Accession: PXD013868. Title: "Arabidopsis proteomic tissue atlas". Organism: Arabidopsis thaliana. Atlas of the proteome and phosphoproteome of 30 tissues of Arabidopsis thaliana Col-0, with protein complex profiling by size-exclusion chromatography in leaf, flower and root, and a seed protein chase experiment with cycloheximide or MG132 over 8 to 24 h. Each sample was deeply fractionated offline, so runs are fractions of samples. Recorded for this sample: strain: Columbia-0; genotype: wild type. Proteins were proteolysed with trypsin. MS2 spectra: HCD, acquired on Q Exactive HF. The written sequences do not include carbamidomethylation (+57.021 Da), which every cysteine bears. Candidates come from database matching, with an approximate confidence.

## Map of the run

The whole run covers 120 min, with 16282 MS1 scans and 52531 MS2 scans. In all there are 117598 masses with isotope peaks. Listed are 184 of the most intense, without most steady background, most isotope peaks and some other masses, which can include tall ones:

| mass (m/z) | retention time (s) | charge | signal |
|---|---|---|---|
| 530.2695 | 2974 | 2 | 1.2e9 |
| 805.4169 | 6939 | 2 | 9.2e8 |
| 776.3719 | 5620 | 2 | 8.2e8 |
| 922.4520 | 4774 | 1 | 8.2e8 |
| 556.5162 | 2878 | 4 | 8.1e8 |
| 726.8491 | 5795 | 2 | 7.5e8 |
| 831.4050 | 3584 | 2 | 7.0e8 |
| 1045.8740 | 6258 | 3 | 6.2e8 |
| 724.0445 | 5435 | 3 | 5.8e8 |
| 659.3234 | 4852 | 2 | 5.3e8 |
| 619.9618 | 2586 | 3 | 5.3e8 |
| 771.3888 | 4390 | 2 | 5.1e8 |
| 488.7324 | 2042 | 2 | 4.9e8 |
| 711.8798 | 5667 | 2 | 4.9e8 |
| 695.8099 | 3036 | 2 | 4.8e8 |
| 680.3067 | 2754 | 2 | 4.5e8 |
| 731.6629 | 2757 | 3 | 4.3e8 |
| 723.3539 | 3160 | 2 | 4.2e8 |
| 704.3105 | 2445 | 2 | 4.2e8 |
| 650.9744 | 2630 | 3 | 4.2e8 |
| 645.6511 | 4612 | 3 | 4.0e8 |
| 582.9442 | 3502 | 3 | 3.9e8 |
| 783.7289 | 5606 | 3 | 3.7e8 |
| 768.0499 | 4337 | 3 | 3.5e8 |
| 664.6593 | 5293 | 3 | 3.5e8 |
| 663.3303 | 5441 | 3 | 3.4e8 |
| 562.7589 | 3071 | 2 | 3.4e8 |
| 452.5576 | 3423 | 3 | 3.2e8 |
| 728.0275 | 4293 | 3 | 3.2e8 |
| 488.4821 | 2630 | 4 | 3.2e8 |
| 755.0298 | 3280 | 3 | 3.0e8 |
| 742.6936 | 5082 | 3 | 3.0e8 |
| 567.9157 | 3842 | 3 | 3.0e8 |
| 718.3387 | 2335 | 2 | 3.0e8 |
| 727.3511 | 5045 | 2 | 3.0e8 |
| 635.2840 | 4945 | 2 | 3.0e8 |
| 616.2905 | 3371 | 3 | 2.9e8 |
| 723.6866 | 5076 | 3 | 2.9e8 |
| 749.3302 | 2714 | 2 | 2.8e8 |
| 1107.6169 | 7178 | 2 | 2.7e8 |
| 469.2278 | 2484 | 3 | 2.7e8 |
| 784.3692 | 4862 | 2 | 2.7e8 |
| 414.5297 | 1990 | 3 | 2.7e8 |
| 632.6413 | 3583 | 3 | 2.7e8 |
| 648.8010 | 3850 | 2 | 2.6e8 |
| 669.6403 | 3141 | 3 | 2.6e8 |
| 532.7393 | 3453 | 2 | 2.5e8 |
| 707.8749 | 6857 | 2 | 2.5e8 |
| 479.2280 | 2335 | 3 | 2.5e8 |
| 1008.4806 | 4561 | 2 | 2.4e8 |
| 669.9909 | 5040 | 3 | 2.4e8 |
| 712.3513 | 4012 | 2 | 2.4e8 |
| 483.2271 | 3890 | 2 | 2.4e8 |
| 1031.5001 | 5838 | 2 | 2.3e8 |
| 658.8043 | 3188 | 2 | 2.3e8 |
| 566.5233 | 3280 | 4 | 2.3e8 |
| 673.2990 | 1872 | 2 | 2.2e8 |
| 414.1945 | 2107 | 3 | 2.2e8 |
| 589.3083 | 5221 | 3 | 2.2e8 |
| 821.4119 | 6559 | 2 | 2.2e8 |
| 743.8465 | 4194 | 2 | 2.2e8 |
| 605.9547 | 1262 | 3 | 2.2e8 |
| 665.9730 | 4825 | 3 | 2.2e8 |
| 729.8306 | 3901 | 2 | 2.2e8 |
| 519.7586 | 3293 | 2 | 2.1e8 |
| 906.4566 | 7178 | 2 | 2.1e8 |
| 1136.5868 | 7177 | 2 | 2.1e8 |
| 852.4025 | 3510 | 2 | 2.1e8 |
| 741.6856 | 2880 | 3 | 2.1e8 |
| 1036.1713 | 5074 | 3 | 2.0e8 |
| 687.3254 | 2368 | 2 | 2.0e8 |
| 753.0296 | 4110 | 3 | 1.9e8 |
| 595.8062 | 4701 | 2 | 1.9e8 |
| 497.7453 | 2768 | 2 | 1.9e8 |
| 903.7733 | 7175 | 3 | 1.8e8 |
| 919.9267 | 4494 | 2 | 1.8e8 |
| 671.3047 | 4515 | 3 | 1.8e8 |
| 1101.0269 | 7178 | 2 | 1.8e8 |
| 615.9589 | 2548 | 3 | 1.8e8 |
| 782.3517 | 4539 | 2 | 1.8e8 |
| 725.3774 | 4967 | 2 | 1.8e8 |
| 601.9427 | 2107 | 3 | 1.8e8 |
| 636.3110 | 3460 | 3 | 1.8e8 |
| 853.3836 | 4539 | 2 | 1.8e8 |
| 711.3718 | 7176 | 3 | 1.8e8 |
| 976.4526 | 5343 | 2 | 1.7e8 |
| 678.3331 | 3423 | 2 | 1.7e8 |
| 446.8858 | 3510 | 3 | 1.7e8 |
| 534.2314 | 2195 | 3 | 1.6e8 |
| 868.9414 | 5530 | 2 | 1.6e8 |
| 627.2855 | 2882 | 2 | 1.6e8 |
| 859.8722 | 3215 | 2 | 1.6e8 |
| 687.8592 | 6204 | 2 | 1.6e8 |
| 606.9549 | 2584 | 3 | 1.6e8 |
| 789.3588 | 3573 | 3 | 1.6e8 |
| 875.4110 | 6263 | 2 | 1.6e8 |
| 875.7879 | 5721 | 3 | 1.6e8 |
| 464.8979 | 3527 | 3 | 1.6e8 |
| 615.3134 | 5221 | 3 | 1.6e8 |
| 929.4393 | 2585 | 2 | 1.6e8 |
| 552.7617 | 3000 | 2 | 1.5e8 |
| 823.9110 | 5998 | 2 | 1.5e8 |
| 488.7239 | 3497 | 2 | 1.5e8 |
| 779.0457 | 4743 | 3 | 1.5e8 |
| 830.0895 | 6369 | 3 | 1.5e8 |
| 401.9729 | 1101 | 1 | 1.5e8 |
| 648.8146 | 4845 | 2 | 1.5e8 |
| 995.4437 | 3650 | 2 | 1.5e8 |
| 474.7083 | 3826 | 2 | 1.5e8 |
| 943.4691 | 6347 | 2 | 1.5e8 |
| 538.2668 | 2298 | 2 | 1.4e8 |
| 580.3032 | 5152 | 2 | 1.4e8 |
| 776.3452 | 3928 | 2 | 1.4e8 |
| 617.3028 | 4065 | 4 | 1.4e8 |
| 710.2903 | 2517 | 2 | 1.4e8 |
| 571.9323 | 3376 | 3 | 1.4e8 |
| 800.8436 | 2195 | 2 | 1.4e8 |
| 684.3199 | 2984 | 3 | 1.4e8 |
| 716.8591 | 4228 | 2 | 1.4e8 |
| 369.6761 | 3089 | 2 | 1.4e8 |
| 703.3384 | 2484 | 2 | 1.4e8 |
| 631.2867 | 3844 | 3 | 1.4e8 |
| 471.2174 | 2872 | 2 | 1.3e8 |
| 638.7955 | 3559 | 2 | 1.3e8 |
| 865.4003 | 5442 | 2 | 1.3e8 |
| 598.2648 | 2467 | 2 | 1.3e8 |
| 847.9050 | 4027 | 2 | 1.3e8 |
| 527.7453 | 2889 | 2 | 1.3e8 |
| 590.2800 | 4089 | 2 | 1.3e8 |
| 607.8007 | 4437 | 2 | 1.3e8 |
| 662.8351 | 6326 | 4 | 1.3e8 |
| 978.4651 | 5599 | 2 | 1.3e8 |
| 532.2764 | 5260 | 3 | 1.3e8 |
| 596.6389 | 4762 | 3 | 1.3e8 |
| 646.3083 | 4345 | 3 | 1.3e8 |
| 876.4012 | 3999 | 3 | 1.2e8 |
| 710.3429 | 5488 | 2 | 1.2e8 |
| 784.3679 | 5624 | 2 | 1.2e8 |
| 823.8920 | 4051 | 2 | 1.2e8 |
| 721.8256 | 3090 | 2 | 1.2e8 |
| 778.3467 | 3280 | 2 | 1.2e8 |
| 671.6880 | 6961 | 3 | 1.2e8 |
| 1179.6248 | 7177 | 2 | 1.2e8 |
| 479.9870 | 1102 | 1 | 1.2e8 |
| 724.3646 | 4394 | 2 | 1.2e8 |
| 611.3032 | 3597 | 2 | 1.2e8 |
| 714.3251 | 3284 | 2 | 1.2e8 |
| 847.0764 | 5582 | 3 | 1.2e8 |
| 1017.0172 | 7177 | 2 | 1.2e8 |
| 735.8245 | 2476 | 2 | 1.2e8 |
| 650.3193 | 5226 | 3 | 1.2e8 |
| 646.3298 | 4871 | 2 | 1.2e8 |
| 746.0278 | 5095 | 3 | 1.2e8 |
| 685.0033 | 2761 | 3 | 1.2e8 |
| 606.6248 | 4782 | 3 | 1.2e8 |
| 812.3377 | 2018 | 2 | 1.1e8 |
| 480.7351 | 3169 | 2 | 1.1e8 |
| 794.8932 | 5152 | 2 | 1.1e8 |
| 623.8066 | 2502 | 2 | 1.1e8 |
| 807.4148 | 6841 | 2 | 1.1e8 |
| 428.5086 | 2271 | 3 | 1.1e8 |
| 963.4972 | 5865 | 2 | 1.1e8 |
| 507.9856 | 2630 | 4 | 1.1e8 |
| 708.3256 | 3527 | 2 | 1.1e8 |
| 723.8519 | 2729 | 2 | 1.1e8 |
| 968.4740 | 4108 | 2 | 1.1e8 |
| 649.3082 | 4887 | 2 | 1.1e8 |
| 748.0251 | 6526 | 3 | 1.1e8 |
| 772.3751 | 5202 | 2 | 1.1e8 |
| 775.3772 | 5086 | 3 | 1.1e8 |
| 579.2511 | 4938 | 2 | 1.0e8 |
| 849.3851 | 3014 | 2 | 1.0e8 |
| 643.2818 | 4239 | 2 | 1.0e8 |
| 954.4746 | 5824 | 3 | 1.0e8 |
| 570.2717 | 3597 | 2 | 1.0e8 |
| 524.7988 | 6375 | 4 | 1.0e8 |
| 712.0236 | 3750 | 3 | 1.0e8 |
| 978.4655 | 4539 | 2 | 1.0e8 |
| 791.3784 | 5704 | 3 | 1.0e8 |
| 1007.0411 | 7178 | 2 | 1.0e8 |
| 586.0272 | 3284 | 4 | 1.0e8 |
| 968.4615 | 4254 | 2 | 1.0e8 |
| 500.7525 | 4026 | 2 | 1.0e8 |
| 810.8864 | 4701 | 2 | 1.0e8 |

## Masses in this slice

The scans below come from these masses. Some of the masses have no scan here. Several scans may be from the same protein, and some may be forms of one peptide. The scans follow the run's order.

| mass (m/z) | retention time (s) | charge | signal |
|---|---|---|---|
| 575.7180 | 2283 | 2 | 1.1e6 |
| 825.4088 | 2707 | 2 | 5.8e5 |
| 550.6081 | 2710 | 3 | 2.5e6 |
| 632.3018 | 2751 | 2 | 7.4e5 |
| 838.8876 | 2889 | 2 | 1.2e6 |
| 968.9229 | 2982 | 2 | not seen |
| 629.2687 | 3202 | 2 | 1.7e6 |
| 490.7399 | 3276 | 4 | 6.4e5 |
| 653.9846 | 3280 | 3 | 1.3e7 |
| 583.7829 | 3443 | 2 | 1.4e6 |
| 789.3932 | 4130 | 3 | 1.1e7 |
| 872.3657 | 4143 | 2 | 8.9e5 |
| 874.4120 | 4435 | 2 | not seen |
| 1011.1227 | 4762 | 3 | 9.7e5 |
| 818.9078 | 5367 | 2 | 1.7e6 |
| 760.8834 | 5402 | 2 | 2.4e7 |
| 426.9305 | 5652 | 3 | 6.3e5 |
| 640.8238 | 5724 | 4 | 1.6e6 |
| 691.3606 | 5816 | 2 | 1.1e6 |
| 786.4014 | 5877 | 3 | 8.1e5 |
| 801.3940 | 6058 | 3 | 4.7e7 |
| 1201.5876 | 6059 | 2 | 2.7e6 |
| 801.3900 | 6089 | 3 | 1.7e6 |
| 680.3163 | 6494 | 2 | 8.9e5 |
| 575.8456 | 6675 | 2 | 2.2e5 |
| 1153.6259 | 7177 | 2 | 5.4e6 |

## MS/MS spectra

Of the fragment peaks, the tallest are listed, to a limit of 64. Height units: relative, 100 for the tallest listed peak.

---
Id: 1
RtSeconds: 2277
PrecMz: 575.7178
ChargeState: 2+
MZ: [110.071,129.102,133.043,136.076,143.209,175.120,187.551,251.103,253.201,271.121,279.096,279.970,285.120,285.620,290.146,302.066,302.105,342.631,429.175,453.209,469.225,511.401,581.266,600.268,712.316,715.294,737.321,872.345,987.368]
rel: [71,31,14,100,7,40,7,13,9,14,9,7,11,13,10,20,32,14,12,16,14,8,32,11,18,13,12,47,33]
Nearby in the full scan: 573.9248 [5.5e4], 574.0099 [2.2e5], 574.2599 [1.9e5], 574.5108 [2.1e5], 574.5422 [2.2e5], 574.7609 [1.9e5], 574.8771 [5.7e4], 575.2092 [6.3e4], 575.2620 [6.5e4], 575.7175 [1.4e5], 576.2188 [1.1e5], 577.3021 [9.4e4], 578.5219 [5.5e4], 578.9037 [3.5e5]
Ranking:
#1 YDCMQYDR 0.99
Peak annotations: 175.120 y1, 290.146 y2, 453.209 y3, 581.266 y4, 712.316 y5, 872.345 y6, 987.368 y7, 279.096 b2, 251.103 a2, 133.043 immonium C(cam), 136.076 immonium Y

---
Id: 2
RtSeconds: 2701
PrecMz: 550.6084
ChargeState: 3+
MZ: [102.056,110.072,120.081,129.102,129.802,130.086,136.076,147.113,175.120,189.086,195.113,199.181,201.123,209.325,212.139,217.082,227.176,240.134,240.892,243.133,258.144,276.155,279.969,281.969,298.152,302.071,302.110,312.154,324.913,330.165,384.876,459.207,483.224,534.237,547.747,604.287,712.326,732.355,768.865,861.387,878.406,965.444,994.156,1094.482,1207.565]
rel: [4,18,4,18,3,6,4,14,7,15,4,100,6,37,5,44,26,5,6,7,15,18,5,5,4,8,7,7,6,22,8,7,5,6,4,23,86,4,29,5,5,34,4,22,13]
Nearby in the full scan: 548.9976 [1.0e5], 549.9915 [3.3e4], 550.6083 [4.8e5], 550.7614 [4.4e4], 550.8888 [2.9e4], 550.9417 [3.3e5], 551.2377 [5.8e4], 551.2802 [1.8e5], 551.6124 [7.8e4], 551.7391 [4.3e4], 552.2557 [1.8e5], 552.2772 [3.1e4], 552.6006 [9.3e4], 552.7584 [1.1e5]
Ranking:
#1 ILSELESSKEEEEK 0.99
Peak annotations: 147.113 y1, 276.155 y2, 534.237 y4, 878.406 y7, 965.444 y8, 483.224 y8^2, 1094.482 y9, 547.747 y9^2, 1207.565 y10, 604.287 y10^2, 712.326 y12^2, 768.865 y13^2, 227.176 b2, 129.102 y1-H2O, 130.086 y1-NH3, 258.144 y2-H2O, 861.387 y7-NH3, 199.181 a2, 189.086 int SE-CO, 201.123 int LS, 217.082 int SE, 243.133 int EL, 312.154 int LSE-H2O, 330.165 int LSE, 459.207 int SELE, 102.056 immonium E

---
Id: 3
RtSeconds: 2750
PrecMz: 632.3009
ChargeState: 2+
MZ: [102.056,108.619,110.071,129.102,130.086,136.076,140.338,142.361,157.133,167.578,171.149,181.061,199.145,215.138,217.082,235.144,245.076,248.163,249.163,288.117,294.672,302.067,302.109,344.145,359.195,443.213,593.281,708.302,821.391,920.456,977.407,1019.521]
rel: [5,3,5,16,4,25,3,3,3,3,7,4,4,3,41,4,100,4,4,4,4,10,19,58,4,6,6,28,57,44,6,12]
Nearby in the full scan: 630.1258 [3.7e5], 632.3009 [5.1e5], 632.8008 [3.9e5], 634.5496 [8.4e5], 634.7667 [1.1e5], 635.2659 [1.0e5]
Ranking:
#1 DEVVIDTDETK 0.99
Peak annotations: 248.163 y2, 593.281 y5, 708.302 y6, 821.391 y7, 920.456 y8, 1019.521 y9, 245.076 b2, 344.145 b3, 443.213 b4, 129.102 y1-H2O, 130.086 y1-NH3, 359.195 y3-H2O, 217.082 a2, 171.149 int VV-CO, 199.145 int VV, 102.056 immonium E

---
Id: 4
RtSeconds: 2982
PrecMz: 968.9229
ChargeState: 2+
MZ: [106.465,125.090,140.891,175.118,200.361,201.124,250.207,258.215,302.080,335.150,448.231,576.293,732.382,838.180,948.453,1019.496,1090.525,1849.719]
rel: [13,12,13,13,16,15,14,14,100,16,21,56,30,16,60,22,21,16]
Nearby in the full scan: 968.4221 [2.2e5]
Ranking:
#1 EVDADSNDAASEGVQLCR picked at isotope +1 0.90
Peak annotations: 175.118 y1, 335.150 y2, 448.231 y3, 576.293 y4, 732.382 y6, 948.453 y8, 1019.496 y9, 1090.525 y10, 201.124 a2

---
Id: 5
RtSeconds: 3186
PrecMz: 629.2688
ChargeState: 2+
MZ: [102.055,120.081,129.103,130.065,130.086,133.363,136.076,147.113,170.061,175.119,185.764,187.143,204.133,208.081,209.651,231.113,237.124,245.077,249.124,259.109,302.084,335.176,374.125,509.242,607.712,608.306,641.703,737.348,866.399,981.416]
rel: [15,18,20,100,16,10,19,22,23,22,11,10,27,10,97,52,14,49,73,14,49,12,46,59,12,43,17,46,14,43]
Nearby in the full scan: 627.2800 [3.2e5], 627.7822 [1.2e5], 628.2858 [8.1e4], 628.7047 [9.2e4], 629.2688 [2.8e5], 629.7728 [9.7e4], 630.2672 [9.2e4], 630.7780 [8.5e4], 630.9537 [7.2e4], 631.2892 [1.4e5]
Ranking:
#1 EFDEEVSSMGK 0.99
Peak annotations: 147.113 y1, 204.133 y2, 335.176 y3, 509.242 y5, 608.306 y6, 737.348 y7, 866.399 y8, 981.416 y9, 129.103 y1-H2O, 130.086 y1-NH3, 259.109 b2-H2O, 102.055 a1, 249.124 a2, 245.077 int DE, 120.081 immonium F

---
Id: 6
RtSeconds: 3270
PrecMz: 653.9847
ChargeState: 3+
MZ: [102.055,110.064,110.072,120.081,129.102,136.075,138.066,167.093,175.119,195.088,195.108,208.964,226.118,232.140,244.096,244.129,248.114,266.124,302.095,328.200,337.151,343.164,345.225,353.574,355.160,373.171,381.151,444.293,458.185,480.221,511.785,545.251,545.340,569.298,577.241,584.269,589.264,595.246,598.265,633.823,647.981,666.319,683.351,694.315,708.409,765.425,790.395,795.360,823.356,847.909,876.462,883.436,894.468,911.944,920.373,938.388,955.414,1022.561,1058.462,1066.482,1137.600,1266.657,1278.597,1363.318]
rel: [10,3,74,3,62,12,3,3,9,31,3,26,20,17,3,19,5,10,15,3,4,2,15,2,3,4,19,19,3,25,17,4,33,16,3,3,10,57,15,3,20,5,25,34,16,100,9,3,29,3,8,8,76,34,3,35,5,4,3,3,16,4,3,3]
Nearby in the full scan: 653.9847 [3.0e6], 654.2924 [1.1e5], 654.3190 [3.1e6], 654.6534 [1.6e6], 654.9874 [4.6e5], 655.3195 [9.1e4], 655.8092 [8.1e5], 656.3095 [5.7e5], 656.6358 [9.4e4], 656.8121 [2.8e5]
Ranking:
#1 HGADVDVEDKEGYTVLGR 0.99
Peak annotations: 175.119 y1, 232.140 y2, 345.225 y3, 444.293 y4, 545.340 y5, 708.409 y6, 765.425 y7, 894.468 y8, 1022.561 y9, 511.785 y9^2, 1137.600 y10, 569.298 y10^2, 633.823 y11^2, 683.351 y12^2, 790.395 y14^2, 847.909 y15^2, 883.436 y16^2, 911.944 y17^2, 195.088 b2, 266.124 b3, 381.151 b4, 480.221 b5, 595.246 b6, 694.315 b7, 823.356 b8, 938.388 b9, 1066.482 b10, 598.265 b11^2, 328.200 y3-NH3, 876.462 y8-H2O, 248.114 b3-H2O, 577.241 b6-H2O, 920.373 b9-H2O, 589.264 b11-H2O^2, 167.093 a2, 666.319 a7, 795.360 a8, 647.981 prec-H2O^3, 244.129 int DK, 343.164 int GADV, 355.160 int EDK-H2O, 373.171 int EDK, 102.055 immonium E, 110.072 immonium H, 136.075 immonium Y

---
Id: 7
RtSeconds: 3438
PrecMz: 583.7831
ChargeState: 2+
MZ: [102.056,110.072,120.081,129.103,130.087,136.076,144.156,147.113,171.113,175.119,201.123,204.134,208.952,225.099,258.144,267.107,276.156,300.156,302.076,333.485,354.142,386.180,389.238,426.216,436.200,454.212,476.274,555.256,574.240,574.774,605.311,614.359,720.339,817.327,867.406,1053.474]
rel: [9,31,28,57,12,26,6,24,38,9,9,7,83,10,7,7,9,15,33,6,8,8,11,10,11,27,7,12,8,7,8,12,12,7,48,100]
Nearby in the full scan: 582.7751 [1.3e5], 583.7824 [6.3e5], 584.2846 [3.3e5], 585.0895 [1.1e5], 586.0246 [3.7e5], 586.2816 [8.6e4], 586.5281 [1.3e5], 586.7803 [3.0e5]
Ranking:
#1 IGEFDESIEK 0.99
Peak annotations: 147.113 y1, 276.156 y2, 389.238 y3, 476.274 y4, 605.311 y5, 720.339 y6, 867.406 y7, 1053.474 y9, 171.113 b2, 300.156 b3, 129.103 y1-H2O, 130.087 y1-NH3, 258.144 y2-H2O, 574.774 prec-H2O^2, 201.123 int SI, 102.056 immonium E, 120.081 immonium F

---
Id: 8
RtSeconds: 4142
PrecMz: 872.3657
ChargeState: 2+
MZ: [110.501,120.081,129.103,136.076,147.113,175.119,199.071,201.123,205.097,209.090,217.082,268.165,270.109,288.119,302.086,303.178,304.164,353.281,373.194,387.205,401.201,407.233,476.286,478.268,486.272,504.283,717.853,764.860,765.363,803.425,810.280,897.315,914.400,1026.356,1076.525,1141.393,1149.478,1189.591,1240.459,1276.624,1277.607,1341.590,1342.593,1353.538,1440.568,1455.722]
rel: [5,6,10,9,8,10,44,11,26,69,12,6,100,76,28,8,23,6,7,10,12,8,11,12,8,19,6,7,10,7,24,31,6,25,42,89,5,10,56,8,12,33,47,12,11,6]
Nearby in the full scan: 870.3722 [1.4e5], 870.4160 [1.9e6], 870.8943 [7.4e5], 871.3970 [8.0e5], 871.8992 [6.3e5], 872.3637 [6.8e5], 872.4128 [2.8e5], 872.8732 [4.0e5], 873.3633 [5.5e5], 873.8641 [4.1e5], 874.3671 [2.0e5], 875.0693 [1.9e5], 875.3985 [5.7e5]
Ranking:
#1 FGVSLVDESGCECER 0.99
Peak annotations: 175.119 y1, 810.280 y6, 897.315 y7, 1026.356 y8, 1141.393 y9, 1240.459 y10, 1353.538 y11, 205.097 b2, 304.164 b3, 504.283 b5, 1440.568 b13, 373.194 b4-H2O, 486.272 b5-H2O, 476.286 a5, 120.081 immonium F
Likely also present: DTAISEDDSETVAM[Oxidation]IK, 2+, precursor 870.89. Ions: 147.113 y1, 217.082 b2, 288.119 b3, 401.201 b4, 407.233 y3, 478.268 y4

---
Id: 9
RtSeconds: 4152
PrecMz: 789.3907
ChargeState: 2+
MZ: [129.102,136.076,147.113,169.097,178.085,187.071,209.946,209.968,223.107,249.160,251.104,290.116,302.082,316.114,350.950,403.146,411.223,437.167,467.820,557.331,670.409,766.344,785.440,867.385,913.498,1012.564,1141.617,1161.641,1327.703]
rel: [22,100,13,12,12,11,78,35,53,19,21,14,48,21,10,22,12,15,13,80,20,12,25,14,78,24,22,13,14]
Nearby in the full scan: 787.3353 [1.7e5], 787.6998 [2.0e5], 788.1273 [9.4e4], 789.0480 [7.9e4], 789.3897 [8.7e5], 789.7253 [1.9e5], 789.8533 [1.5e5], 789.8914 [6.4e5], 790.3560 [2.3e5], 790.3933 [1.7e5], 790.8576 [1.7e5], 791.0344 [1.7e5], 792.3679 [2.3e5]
Ranking:
#1 YSGEEVQDLPEAIK 0.99
Peak annotations: 147.113 y1, 557.331 y5, 670.409 y6, 785.440 y7, 913.498 y8, 1012.564 y9, 1141.617 y10, 251.104 b2, 437.167 b4, 129.102 y1-H2O, 290.116 b3-H2O, 223.107 a2, 187.071 int GE, 316.114 int GEE, 403.146 int SGEE, 411.223 int LPEA, 136.076 immonium Y

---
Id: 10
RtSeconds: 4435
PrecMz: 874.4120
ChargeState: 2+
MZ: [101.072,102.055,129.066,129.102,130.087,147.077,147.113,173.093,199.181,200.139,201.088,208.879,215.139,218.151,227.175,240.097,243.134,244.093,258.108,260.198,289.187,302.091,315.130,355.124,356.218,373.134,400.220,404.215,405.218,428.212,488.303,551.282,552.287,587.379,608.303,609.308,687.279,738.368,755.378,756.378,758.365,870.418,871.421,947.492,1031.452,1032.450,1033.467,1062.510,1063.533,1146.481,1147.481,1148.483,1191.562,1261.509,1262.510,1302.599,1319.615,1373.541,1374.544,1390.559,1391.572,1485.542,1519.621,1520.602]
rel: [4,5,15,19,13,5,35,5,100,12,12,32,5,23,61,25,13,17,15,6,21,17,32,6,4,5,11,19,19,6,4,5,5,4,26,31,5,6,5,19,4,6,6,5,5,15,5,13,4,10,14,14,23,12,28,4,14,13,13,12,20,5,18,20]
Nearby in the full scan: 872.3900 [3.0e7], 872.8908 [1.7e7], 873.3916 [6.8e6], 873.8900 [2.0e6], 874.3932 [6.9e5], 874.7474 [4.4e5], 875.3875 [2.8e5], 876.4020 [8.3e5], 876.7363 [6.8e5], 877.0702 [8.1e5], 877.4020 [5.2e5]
Ranking: no reliable match

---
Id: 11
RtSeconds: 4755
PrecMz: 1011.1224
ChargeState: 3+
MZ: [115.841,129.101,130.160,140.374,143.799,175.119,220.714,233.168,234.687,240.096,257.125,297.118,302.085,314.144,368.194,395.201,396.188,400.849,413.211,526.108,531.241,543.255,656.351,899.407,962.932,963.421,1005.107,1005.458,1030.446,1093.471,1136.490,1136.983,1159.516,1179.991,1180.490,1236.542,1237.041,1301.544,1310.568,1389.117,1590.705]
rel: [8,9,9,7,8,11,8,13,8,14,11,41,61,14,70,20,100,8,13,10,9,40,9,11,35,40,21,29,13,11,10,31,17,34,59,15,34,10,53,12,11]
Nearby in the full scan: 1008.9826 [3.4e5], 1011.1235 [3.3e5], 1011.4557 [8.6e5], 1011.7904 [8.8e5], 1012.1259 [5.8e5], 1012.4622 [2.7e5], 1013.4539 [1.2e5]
Ranking:
#1 QQGVFISSSGDQAHSTAGDGAMAFDVEYR 0.90
Peak annotations: 175.119 y1, 899.407 y17^2, 963.421 y18^2, 1136.490 y22^2, 1179.991 y23^2, 1236.542 y24^2, 257.125 b2, 314.144 b3, 413.211 b4, 1301.544 y25-NH3^2, 240.096 b2-NH3, 297.118 b3-NH3, 395.201 b4-H2O, 396.188 b4-NH3, 543.255 b5-NH3, 656.351 b6-NH3, 1093.471 b23-H2O^2, 1005.107 prec-H2O^3, 1005.458 prec-NH3^3, 1180.490 y23^2 isotope, 1237.041 y24^2 isotope

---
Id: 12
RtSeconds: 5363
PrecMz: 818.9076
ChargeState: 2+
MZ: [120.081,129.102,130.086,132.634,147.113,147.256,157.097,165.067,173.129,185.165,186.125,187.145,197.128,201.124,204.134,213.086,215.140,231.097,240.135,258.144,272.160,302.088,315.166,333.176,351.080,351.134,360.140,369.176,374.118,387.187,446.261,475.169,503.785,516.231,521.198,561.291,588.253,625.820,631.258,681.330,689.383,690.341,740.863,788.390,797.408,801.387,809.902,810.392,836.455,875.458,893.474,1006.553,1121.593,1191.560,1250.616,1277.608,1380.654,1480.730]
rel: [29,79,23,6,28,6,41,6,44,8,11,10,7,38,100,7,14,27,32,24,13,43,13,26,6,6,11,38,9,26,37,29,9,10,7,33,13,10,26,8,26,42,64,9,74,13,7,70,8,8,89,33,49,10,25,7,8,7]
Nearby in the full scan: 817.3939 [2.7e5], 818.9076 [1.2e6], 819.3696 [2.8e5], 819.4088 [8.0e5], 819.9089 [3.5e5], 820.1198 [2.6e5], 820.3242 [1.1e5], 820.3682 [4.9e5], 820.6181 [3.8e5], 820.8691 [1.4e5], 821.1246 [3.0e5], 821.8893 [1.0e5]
Ranking:
#1 [Carbamyl]-LTEEDLGFKDLEGK 0.90
Peak annotations: 147.113 y1, 204.134 y2, 333.176 y3, 446.261 y4, 561.291 y5, 689.383 y6, 836.455 y7, 893.474 y8, 1006.553 y9, 503.785 y9^2, 1121.593 y10, 1250.616 y11, 625.820 y11^2, 690.341 y12^2, 1480.730 y13, 740.863 y13^2, 157.097 b1, 258.144 b2, 387.187 b3, 516.231 b4, 631.258 b5, 1191.560 b10, 130.086 y1-NH3, 186.125 y2-H2O, 315.166 y3-H2O, 875.458 y8-H2O, 681.330 y12-H2O^2, 240.135 b2-H2O, 369.176 b3-H2O, 129.102 a1, 809.902 prec-H2O^2, 810.392 prec-NH3^2, 213.086 int TE-H2O, 231.097 int TE, 360.140 int TEE, 374.118 int EED, 475.169 int TEED, 120.081 immonium F

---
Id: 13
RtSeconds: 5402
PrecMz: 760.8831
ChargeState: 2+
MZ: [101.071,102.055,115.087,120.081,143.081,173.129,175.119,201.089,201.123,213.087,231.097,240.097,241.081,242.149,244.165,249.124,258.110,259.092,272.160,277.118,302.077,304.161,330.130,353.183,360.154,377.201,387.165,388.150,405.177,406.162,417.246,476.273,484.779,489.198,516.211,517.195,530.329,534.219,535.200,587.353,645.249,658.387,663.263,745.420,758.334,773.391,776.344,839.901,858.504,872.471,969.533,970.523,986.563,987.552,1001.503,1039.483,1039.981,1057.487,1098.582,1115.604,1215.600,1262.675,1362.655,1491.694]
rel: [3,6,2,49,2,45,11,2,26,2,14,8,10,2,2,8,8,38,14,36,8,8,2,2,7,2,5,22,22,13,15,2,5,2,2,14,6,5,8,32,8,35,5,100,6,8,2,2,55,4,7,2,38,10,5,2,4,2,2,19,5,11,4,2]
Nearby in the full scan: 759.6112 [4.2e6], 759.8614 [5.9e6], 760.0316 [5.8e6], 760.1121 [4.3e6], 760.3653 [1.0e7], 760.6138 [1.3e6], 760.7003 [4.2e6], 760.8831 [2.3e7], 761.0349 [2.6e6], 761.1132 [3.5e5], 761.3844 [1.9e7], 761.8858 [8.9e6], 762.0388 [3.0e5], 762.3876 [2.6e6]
Ranking:
#1 EEFEQLSAGLLER 0.99
Peak annotations: 175.119 y1, 304.161 y2, 417.246 y3, 530.329 y4, 587.353 y5, 658.387 y6, 745.420 y7, 858.504 y8, 986.563 y9, 1115.604 y10, 1262.675 y11, 259.092 b2, 406.162 b3, 535.200 b4, 663.263 b5, 776.344 b6, 969.533 y9-NH3, 484.779 y9-H2O^2, 1098.582 y10-NH3, 241.081 b2-H2O, 388.150 b3-H2O, 517.195 b4-H2O, 645.249 b5-H2O, 758.334 b6-H2O, 102.055 a1, 231.097 a2, 173.129 int LS-CO, 201.123 int LS, 240.097 int EQ-H2O, 242.149 int QL, 249.124 int EF-CO, 258.110 int EQ, 272.160 int LSA, 277.118 int EF, 387.165 int FEQ-H2O, 405.177 int FEQ, 534.219 int EFEQ, 101.071 immonium Q, 120.081 immonium F

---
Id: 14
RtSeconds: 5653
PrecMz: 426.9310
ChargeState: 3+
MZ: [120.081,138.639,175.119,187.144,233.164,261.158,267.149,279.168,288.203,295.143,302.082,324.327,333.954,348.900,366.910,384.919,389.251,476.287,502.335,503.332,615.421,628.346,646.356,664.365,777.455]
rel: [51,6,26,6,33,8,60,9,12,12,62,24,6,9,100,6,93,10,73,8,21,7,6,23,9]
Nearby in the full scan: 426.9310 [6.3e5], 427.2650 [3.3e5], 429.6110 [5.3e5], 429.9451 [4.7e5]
Ranking:
#1 KSFITSLITLR 0.99
Peak annotations: 175.119 y1, 288.203 y2, 389.251 y3, 502.335 y4, 615.421 y5, 476.287 b4, 664.365 b6, 777.455 b7, 646.356 b6-H2O, 233.164 int FI-CO, 261.158 int FI, 120.081 immonium F

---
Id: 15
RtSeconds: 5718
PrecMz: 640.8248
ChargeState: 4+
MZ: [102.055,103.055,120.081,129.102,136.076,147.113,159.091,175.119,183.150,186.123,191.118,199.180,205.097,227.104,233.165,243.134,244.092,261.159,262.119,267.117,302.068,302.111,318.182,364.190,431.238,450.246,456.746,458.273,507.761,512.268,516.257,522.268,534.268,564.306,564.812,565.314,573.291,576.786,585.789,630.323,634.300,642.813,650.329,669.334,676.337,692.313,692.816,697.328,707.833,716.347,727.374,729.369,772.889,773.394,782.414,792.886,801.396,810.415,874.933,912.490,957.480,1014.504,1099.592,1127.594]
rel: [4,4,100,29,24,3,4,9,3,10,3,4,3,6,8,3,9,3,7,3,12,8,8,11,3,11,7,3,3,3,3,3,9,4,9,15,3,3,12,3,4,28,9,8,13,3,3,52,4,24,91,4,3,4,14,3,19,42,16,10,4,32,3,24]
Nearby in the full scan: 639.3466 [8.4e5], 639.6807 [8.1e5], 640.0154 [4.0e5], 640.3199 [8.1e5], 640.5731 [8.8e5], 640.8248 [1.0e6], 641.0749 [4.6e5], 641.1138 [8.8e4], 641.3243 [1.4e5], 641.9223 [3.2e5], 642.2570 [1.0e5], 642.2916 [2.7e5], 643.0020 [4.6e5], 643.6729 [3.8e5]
Ranking:
#1 RFETYIFGLFNEEGKPGPTAER picked at isotope +2 0.99
Peak annotations: 175.119 y1, 573.291 y5, 630.323 y6, 727.374 y7, 364.190 y7^2, 912.490 y9, 456.746 y9^2, 585.789 y11^2, 642.813 y12^2, 716.347 y13^2, 772.889 y14^2, 801.396 y15^2, 874.933 y16^2, 534.268 b4, 697.328 b5, 810.415 b6, 957.480 b7, 1014.504 b8, 507.761 b8^2, 1127.594 b9, 564.306 b9^2, 512.268 y10-H2O^2, 576.786 y11-H2O^2, 634.300 y12-NH3^2, 707.833 y13-NH3^2, 792.886 y15-NH3^2, 516.257 b4-H2O, 669.334 a5, 1099.592 a9, 186.123 int GK, 205.097 int FG, 233.165 int IF-CO, 244.092 int NE, 261.159 int IF, 262.119 int FN, 318.182 int IFG, 102.055 immonium E, 120.081 immonium F, 136.076 immonium Y, 564.812 b9^2 isotope, 565.314 b9^2 2nd isotope, 773.394 y14^2 isotope

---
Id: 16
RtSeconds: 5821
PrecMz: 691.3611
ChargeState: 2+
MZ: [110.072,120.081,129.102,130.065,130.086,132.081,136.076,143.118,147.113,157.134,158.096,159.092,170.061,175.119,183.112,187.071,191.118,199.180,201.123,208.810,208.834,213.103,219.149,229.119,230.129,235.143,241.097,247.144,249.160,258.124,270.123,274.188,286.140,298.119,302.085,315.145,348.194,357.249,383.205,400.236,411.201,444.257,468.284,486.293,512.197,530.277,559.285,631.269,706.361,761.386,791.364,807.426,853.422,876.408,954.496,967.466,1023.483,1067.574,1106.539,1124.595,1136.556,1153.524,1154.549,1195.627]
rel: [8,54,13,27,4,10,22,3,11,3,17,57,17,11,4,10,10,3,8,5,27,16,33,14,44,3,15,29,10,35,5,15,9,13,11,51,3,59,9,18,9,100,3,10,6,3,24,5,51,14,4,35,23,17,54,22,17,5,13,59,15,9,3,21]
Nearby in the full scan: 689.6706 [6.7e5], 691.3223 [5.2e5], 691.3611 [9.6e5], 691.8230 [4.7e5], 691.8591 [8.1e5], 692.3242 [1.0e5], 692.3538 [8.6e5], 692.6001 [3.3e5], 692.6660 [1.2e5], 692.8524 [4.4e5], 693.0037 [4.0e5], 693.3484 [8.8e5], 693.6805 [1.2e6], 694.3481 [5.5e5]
Ranking:
#1 WAGLFTGYEPLK 0.99
Peak annotations: 147.113 y1, 357.249 y3, 486.293 y4, 807.426 y7, 954.496 y8, 1067.574 y9, 1124.595 y10, 1195.627 y11, 258.124 b2, 315.145 b3, 129.102 y1-H2O, 130.086 y1-NH3, 468.284 y4-H2O, 230.129 a2, 120.081 immonium F, 136.076 immonium Y, 159.092 immonium W

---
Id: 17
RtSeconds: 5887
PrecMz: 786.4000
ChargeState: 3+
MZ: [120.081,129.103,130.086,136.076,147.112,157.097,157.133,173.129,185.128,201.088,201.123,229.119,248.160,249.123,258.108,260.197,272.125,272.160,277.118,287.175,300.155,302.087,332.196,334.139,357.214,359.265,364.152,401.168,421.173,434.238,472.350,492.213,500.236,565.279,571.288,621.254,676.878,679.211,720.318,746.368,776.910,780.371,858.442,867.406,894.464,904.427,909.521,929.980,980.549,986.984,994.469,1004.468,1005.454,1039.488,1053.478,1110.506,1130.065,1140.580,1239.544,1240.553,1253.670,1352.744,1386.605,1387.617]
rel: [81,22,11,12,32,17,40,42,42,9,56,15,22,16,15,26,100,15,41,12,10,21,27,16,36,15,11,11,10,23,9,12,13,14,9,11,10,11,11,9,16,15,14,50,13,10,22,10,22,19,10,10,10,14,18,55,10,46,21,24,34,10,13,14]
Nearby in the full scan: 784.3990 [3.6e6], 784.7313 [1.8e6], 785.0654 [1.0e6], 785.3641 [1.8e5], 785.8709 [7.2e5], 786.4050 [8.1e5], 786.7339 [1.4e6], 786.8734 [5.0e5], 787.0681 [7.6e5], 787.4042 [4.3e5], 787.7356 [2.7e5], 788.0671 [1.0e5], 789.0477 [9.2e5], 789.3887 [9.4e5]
Ranking:
#1 VGDIDAAYAEVLCAGDQHLVIK 0.99
Peak annotations: 147.112 y1, 260.197 y2, 359.265 y3, 472.350 y4, 909.521 y8, 980.549 y9, 1140.580 y10, 1253.670 y11, 1352.744 y12, 676.878 y12^2, 776.910 y14^2, 858.442 y15^2, 986.984 y18^2, 157.097 b2, 272.125 b3, 500.236 b5, 1005.454 b10, 130.086 y1-NH3, 129.103 a2, 258.108 int DAA, 300.155 int IDA, 364.152 int YAE, 401.168 int GDID, 421.173 int DAAY, 136.076 immonium Y

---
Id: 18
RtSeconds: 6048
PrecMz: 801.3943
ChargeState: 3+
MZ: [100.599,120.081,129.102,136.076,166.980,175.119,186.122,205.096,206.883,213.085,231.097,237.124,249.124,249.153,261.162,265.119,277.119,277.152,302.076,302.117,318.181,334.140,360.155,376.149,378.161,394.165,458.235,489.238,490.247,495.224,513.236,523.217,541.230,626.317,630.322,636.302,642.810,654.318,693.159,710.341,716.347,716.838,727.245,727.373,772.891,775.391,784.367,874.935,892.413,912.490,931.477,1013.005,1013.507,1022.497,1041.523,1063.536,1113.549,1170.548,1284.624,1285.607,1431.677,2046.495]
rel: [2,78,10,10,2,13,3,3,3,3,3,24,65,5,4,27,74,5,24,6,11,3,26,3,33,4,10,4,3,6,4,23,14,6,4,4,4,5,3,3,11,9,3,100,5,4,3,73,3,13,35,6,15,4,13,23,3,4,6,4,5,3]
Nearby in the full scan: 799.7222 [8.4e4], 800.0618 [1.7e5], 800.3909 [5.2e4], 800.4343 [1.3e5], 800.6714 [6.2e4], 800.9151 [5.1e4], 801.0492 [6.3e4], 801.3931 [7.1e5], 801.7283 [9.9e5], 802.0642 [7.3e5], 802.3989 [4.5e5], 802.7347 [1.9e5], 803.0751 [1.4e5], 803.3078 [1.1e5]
Ranking:
#1 FETYIFGLFNEEGKPGPTAER 0.99
Peak annotations: 175.119 y1, 630.322 y6, 727.373 y7, 912.490 y9, 1041.523 y10, 1284.624 y12, 642.810 y12^2, 1431.677 y13, 716.347 y13^2, 772.891 y14^2, 874.935 y16^2, 931.477 y17^2, 1013.005 y18^2, 1063.536 y19^2, 277.119 b2, 378.161 b3, 541.230 b4, 654.318 b5, 458.235 y4-H2O, 710.341 y7-NH3, 360.155 b3-H2O, 523.217 b4-H2O, 636.302 b5-H2O, 249.124 a2, 513.236 a4, 626.317 a5, 205.096 int FG, 213.085 int ET-H2O, 231.097 int ET, 237.124 int TY-CO, 261.162 int IF, 265.119 int TY, 318.181 int IFG, 120.081 immonium F, 136.076 immonium Y

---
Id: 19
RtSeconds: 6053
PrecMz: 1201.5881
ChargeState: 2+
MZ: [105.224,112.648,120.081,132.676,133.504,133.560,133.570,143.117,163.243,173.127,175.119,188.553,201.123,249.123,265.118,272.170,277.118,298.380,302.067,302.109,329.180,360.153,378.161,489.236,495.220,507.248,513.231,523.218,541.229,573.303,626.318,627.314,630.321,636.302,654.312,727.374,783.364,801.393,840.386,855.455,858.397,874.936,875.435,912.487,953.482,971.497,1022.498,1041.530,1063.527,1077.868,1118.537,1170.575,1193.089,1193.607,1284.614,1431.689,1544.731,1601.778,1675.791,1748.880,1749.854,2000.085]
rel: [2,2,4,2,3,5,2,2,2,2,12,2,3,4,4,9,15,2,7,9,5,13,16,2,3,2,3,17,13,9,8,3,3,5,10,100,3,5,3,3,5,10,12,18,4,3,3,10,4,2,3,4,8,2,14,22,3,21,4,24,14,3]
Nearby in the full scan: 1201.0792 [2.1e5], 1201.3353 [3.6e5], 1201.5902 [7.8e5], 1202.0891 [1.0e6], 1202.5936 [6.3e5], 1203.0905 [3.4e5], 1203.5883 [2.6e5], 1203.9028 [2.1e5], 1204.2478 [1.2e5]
The same neutral mass as scan 18, at another charge and at about the same time. The peaks in common include that scan's y6, y7, y9, y10, y12, y13, y16^2 and y19^2.
Ranking:
#1 FETYIFGLFNEEGKPGPTAER 0.99
Peak annotations: 175.119 y1, 573.303 y5, 630.321 y6, 727.374 y7, 855.455 y8, 912.487 y9, 1041.530 y10, 1170.575 y11, 1284.614 y12, 1431.689 y13, 1601.778 y15, 1748.880 y16, 874.936 y16^2, 1063.527 y19^2, 277.118 b2, 378.161 b3, 541.229 b4, 654.312 b5, 801.393 b6, 858.397 b7, 971.497 b8, 1118.537 b9, 1675.791 b14, 360.153 b3-H2O, 523.218 b4-H2O, 636.302 b5-H2O, 783.364 b6-H2O, 840.386 b7-H2O, 953.482 b8-H2O, 249.123 a2, 513.231 a4, 626.318 a5, 1193.089 prec-NH3^2, 265.118 int TY, 120.081 immonium F, 875.435 y16^2 isotope

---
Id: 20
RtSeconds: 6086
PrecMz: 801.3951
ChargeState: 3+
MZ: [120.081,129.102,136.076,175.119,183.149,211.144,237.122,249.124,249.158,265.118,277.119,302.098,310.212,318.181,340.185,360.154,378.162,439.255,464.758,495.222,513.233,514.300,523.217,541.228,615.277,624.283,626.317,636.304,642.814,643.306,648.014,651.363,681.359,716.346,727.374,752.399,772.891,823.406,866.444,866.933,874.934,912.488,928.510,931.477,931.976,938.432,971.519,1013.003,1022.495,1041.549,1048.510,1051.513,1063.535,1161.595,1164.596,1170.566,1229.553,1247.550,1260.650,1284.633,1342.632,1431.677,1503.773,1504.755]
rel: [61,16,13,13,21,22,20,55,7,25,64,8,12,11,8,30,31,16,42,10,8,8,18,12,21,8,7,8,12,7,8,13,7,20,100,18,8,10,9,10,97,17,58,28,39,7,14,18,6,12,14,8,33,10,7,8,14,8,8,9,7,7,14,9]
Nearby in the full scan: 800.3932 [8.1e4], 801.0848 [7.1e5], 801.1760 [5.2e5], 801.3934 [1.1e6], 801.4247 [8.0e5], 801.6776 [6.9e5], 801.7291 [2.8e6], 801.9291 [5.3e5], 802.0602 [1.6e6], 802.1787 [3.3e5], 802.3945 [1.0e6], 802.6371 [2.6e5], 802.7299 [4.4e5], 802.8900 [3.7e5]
Same neutral mass as scan 19, at another charge. The peaks in common include that scan's y1, y7, y9, y11, y12, y13, y16^2 and y19^2.
Ranking:
#1 FETYIFGLFNEEGKPGPTAER 0.99
Peak annotations: 175.119 y1, 727.374 y7, 912.488 y9, 1170.566 y11, 1284.633 y12, 642.814 y12^2, 1431.677 y13, 716.346 y13^2, 772.891 y14^2, 874.934 y16^2, 931.477 y17^2, 1013.003 y18^2, 1063.535 y19^2, 277.119 b2, 378.162 b3, 541.228 b4, 360.154 b3-H2O, 523.217 b4-H2O, 636.304 b5-H2O, 249.124 a2, 513.233 a4, 237.122 int TY-CO, 265.118 int TY, 318.181 int IFG, 120.081 immonium F, 136.076 immonium Y, 931.976 y17^2 isotope

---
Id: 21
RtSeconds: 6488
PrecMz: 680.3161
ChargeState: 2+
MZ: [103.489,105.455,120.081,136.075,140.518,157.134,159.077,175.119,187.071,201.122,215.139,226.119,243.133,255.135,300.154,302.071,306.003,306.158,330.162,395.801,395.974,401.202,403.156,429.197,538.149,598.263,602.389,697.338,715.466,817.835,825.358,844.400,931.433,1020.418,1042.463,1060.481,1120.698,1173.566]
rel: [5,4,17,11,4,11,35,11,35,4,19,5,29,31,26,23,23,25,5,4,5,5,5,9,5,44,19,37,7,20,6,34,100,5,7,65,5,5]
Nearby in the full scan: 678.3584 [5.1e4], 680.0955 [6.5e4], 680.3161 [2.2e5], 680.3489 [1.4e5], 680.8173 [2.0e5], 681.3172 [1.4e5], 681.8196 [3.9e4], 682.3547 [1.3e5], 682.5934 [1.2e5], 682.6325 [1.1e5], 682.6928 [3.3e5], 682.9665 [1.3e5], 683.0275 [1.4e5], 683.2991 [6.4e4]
Ranking:
#1 N[Deamidated]ALESFVYEMR 0.98
Peak annotations: 175.119 y1, 306.158 y2, 598.263 y4, 697.338 y5, 844.400 y6, 931.433 y7, 1060.481 y8, 1173.566 y9, 187.071 b2, 300.154 b3, 429.197 b4, 1042.463 y8-H2O, 159.077 a2, 401.202 a4, 215.139 int LE-CO, 243.133 int LE, 120.081 immonium F, 136.075 immonium Y

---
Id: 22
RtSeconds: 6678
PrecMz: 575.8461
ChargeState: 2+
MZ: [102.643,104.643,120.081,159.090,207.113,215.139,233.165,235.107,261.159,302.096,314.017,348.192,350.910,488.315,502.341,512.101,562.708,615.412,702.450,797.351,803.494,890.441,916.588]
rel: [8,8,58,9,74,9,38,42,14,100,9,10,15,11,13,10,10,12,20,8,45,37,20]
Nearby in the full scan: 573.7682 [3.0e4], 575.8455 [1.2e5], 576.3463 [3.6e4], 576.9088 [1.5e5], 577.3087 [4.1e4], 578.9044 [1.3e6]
Against scan 14, this peptide measures about 128.09 Da lighter. Shared peaks include scan 14's y4 and y5. Shifted by that mass: that scan's b4 to 348.192 (b3 here).
Ranking:
#1 SFITSLITLR 0.99
Peak annotations: 502.341 y4, 615.412 y5, 702.450 y6, 803.494 y7, 916.588 y8, 235.107 b2, 348.192 b3, 207.113 a2, 215.139 int IT, 233.165 int FI-CO, 261.159 int FI, 120.081 immonium F

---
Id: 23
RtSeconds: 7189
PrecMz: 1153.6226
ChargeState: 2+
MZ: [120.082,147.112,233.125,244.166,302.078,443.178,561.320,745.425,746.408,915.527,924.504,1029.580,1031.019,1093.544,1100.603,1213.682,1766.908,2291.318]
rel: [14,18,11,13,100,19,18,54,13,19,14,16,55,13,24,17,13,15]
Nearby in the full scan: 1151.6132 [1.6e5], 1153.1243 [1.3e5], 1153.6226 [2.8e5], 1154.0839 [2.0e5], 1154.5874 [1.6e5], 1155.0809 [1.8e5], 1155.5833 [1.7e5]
Ranking:
#1 TVM[Oxidation]VLEILNAISHALLCQHK 0.90
Peak annotations: 147.112 y1, 1093.544 y9, 915.527 b8, 1029.580 b9, 1100.603 b10, 1213.682 b11, 746.408 b14-NH3^2

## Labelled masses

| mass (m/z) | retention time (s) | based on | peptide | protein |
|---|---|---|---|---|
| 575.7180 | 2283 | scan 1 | YDCMQYDR | SS4 |
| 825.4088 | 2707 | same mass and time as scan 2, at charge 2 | ILSELESSKEEEEK | At3g02930 |
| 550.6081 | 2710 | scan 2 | ILSELESSKEEEEK | At3g02930 |
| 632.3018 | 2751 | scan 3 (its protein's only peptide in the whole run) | DEVVIDTDETK | DNA ligase (A0A5S9T8D3) (rests on one peptide) |
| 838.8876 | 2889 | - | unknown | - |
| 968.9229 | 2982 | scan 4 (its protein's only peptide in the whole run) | EVDADSNDAASEGVQLCR picked at isotope +1 | JMJ19 (rests on one peptide) |
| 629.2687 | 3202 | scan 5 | EFDEEVSSMGK | At3g02930 |
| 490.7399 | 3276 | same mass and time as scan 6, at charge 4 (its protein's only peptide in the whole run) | HGADVDVEDKEGYTVLGR | Putative ankyrin (Q9ZQ79) (rests on one peptide) |
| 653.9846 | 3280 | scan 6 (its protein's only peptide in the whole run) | HGADVDVEDKEGYTVLGR | Putative ankyrin (Q9ZQ79) (rests on one peptide) |
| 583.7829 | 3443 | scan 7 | IGEFDESIEK | At4g27340 |
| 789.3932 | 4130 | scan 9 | YSGEEVQDLPEAIK | At4g27340 |
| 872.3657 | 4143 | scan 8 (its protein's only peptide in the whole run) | FGVSLVDESGCECER | SUVR3 (rests on one peptide) |
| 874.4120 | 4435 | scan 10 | unknown | - |
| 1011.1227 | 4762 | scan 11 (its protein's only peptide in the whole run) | QQGVFISSSGDQAHSTAGDGAMAFDVEYR | TGA5 (rests on one peptide) |
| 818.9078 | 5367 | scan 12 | [Carbamyl]-LTEEDLGFKDLEGK | PATL6 |
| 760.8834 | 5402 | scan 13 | EEFEQLSAGLLER | HSP70-16 |
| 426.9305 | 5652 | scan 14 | KSFITSLITLR | PATL6 |
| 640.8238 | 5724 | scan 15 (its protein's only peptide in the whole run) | RFETYIFGLFNEEGKPGPTAER picked at isotope +2 | glucan endo-1,3-beta-D-glucosidase (A0A178VAF7) (rests on one peptide) |
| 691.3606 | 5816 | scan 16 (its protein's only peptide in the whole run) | WAGLFTGYEPLK | DTX54 (rests on one peptide) |
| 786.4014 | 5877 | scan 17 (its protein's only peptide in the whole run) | VGDIDAAYAEVLCAGDQHLVIK | TOR1 (rests on one peptide) |
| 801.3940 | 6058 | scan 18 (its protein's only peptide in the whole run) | FETYIFGLFNEEGKPGPTAER | glucan endo-1,3-beta-D-glucosidase (A0A178VAF7) (rests on one peptide) |
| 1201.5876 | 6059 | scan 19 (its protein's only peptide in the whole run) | FETYIFGLFNEEGKPGPTAER | glucan endo-1,3-beta-D-glucosidase (A0A178VAF7) (rests on one peptide) |
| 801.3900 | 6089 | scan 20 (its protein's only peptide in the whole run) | FETYIFGLFNEEGKPGPTAER | glucan endo-1,3-beta-D-glucosidase (A0A178VAF7) (rests on one peptide) |
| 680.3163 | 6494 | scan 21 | N[Deamidated]ALESFVYEMR | HSP70-16 |
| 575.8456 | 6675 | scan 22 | SFITSLITLR | PATL6 |
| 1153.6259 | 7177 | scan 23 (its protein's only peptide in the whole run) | TVM[Oxidation]VLEILNAISHALLCQHK | HAC2 (rests on one peptide) |

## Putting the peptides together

- Scans 2 and 5: 2 peptides of WEB family protein At3g02930, chloroplastic (At3g02930, Q9M8T5). These scans cover residues 437-450 and 547-557 of its 806 residues.
- Scans 7 and 9: 2 peptides of tRNA (guanine(37)-N(1))-methyltransferase 2 (At4g27340, Q6NQ64). These scans cover residues 83-92 and 282-295 of its 619 residues.
- Scans 12, 14 and 22: 3 peptides of Patellin-6 (PATL6, Q9SCU1). These scans cover residues 20-30 and 118-131 of its 409 residues.
- Scans 13 and 21: 2 peptides of Heat shock 70 kDa protein 16 (HSP70-16, Q9SAB1). These scans cover residues 302-314 and 583-593 of its 763 residues.
- Scans 15, 18, 19 and 20: 2 peptides of glucan endo-1,3-beta-D-glucosidase (AXX17_At3g50020, A0A178VAF7). These scans cover residues 305-326 of its 449 residues.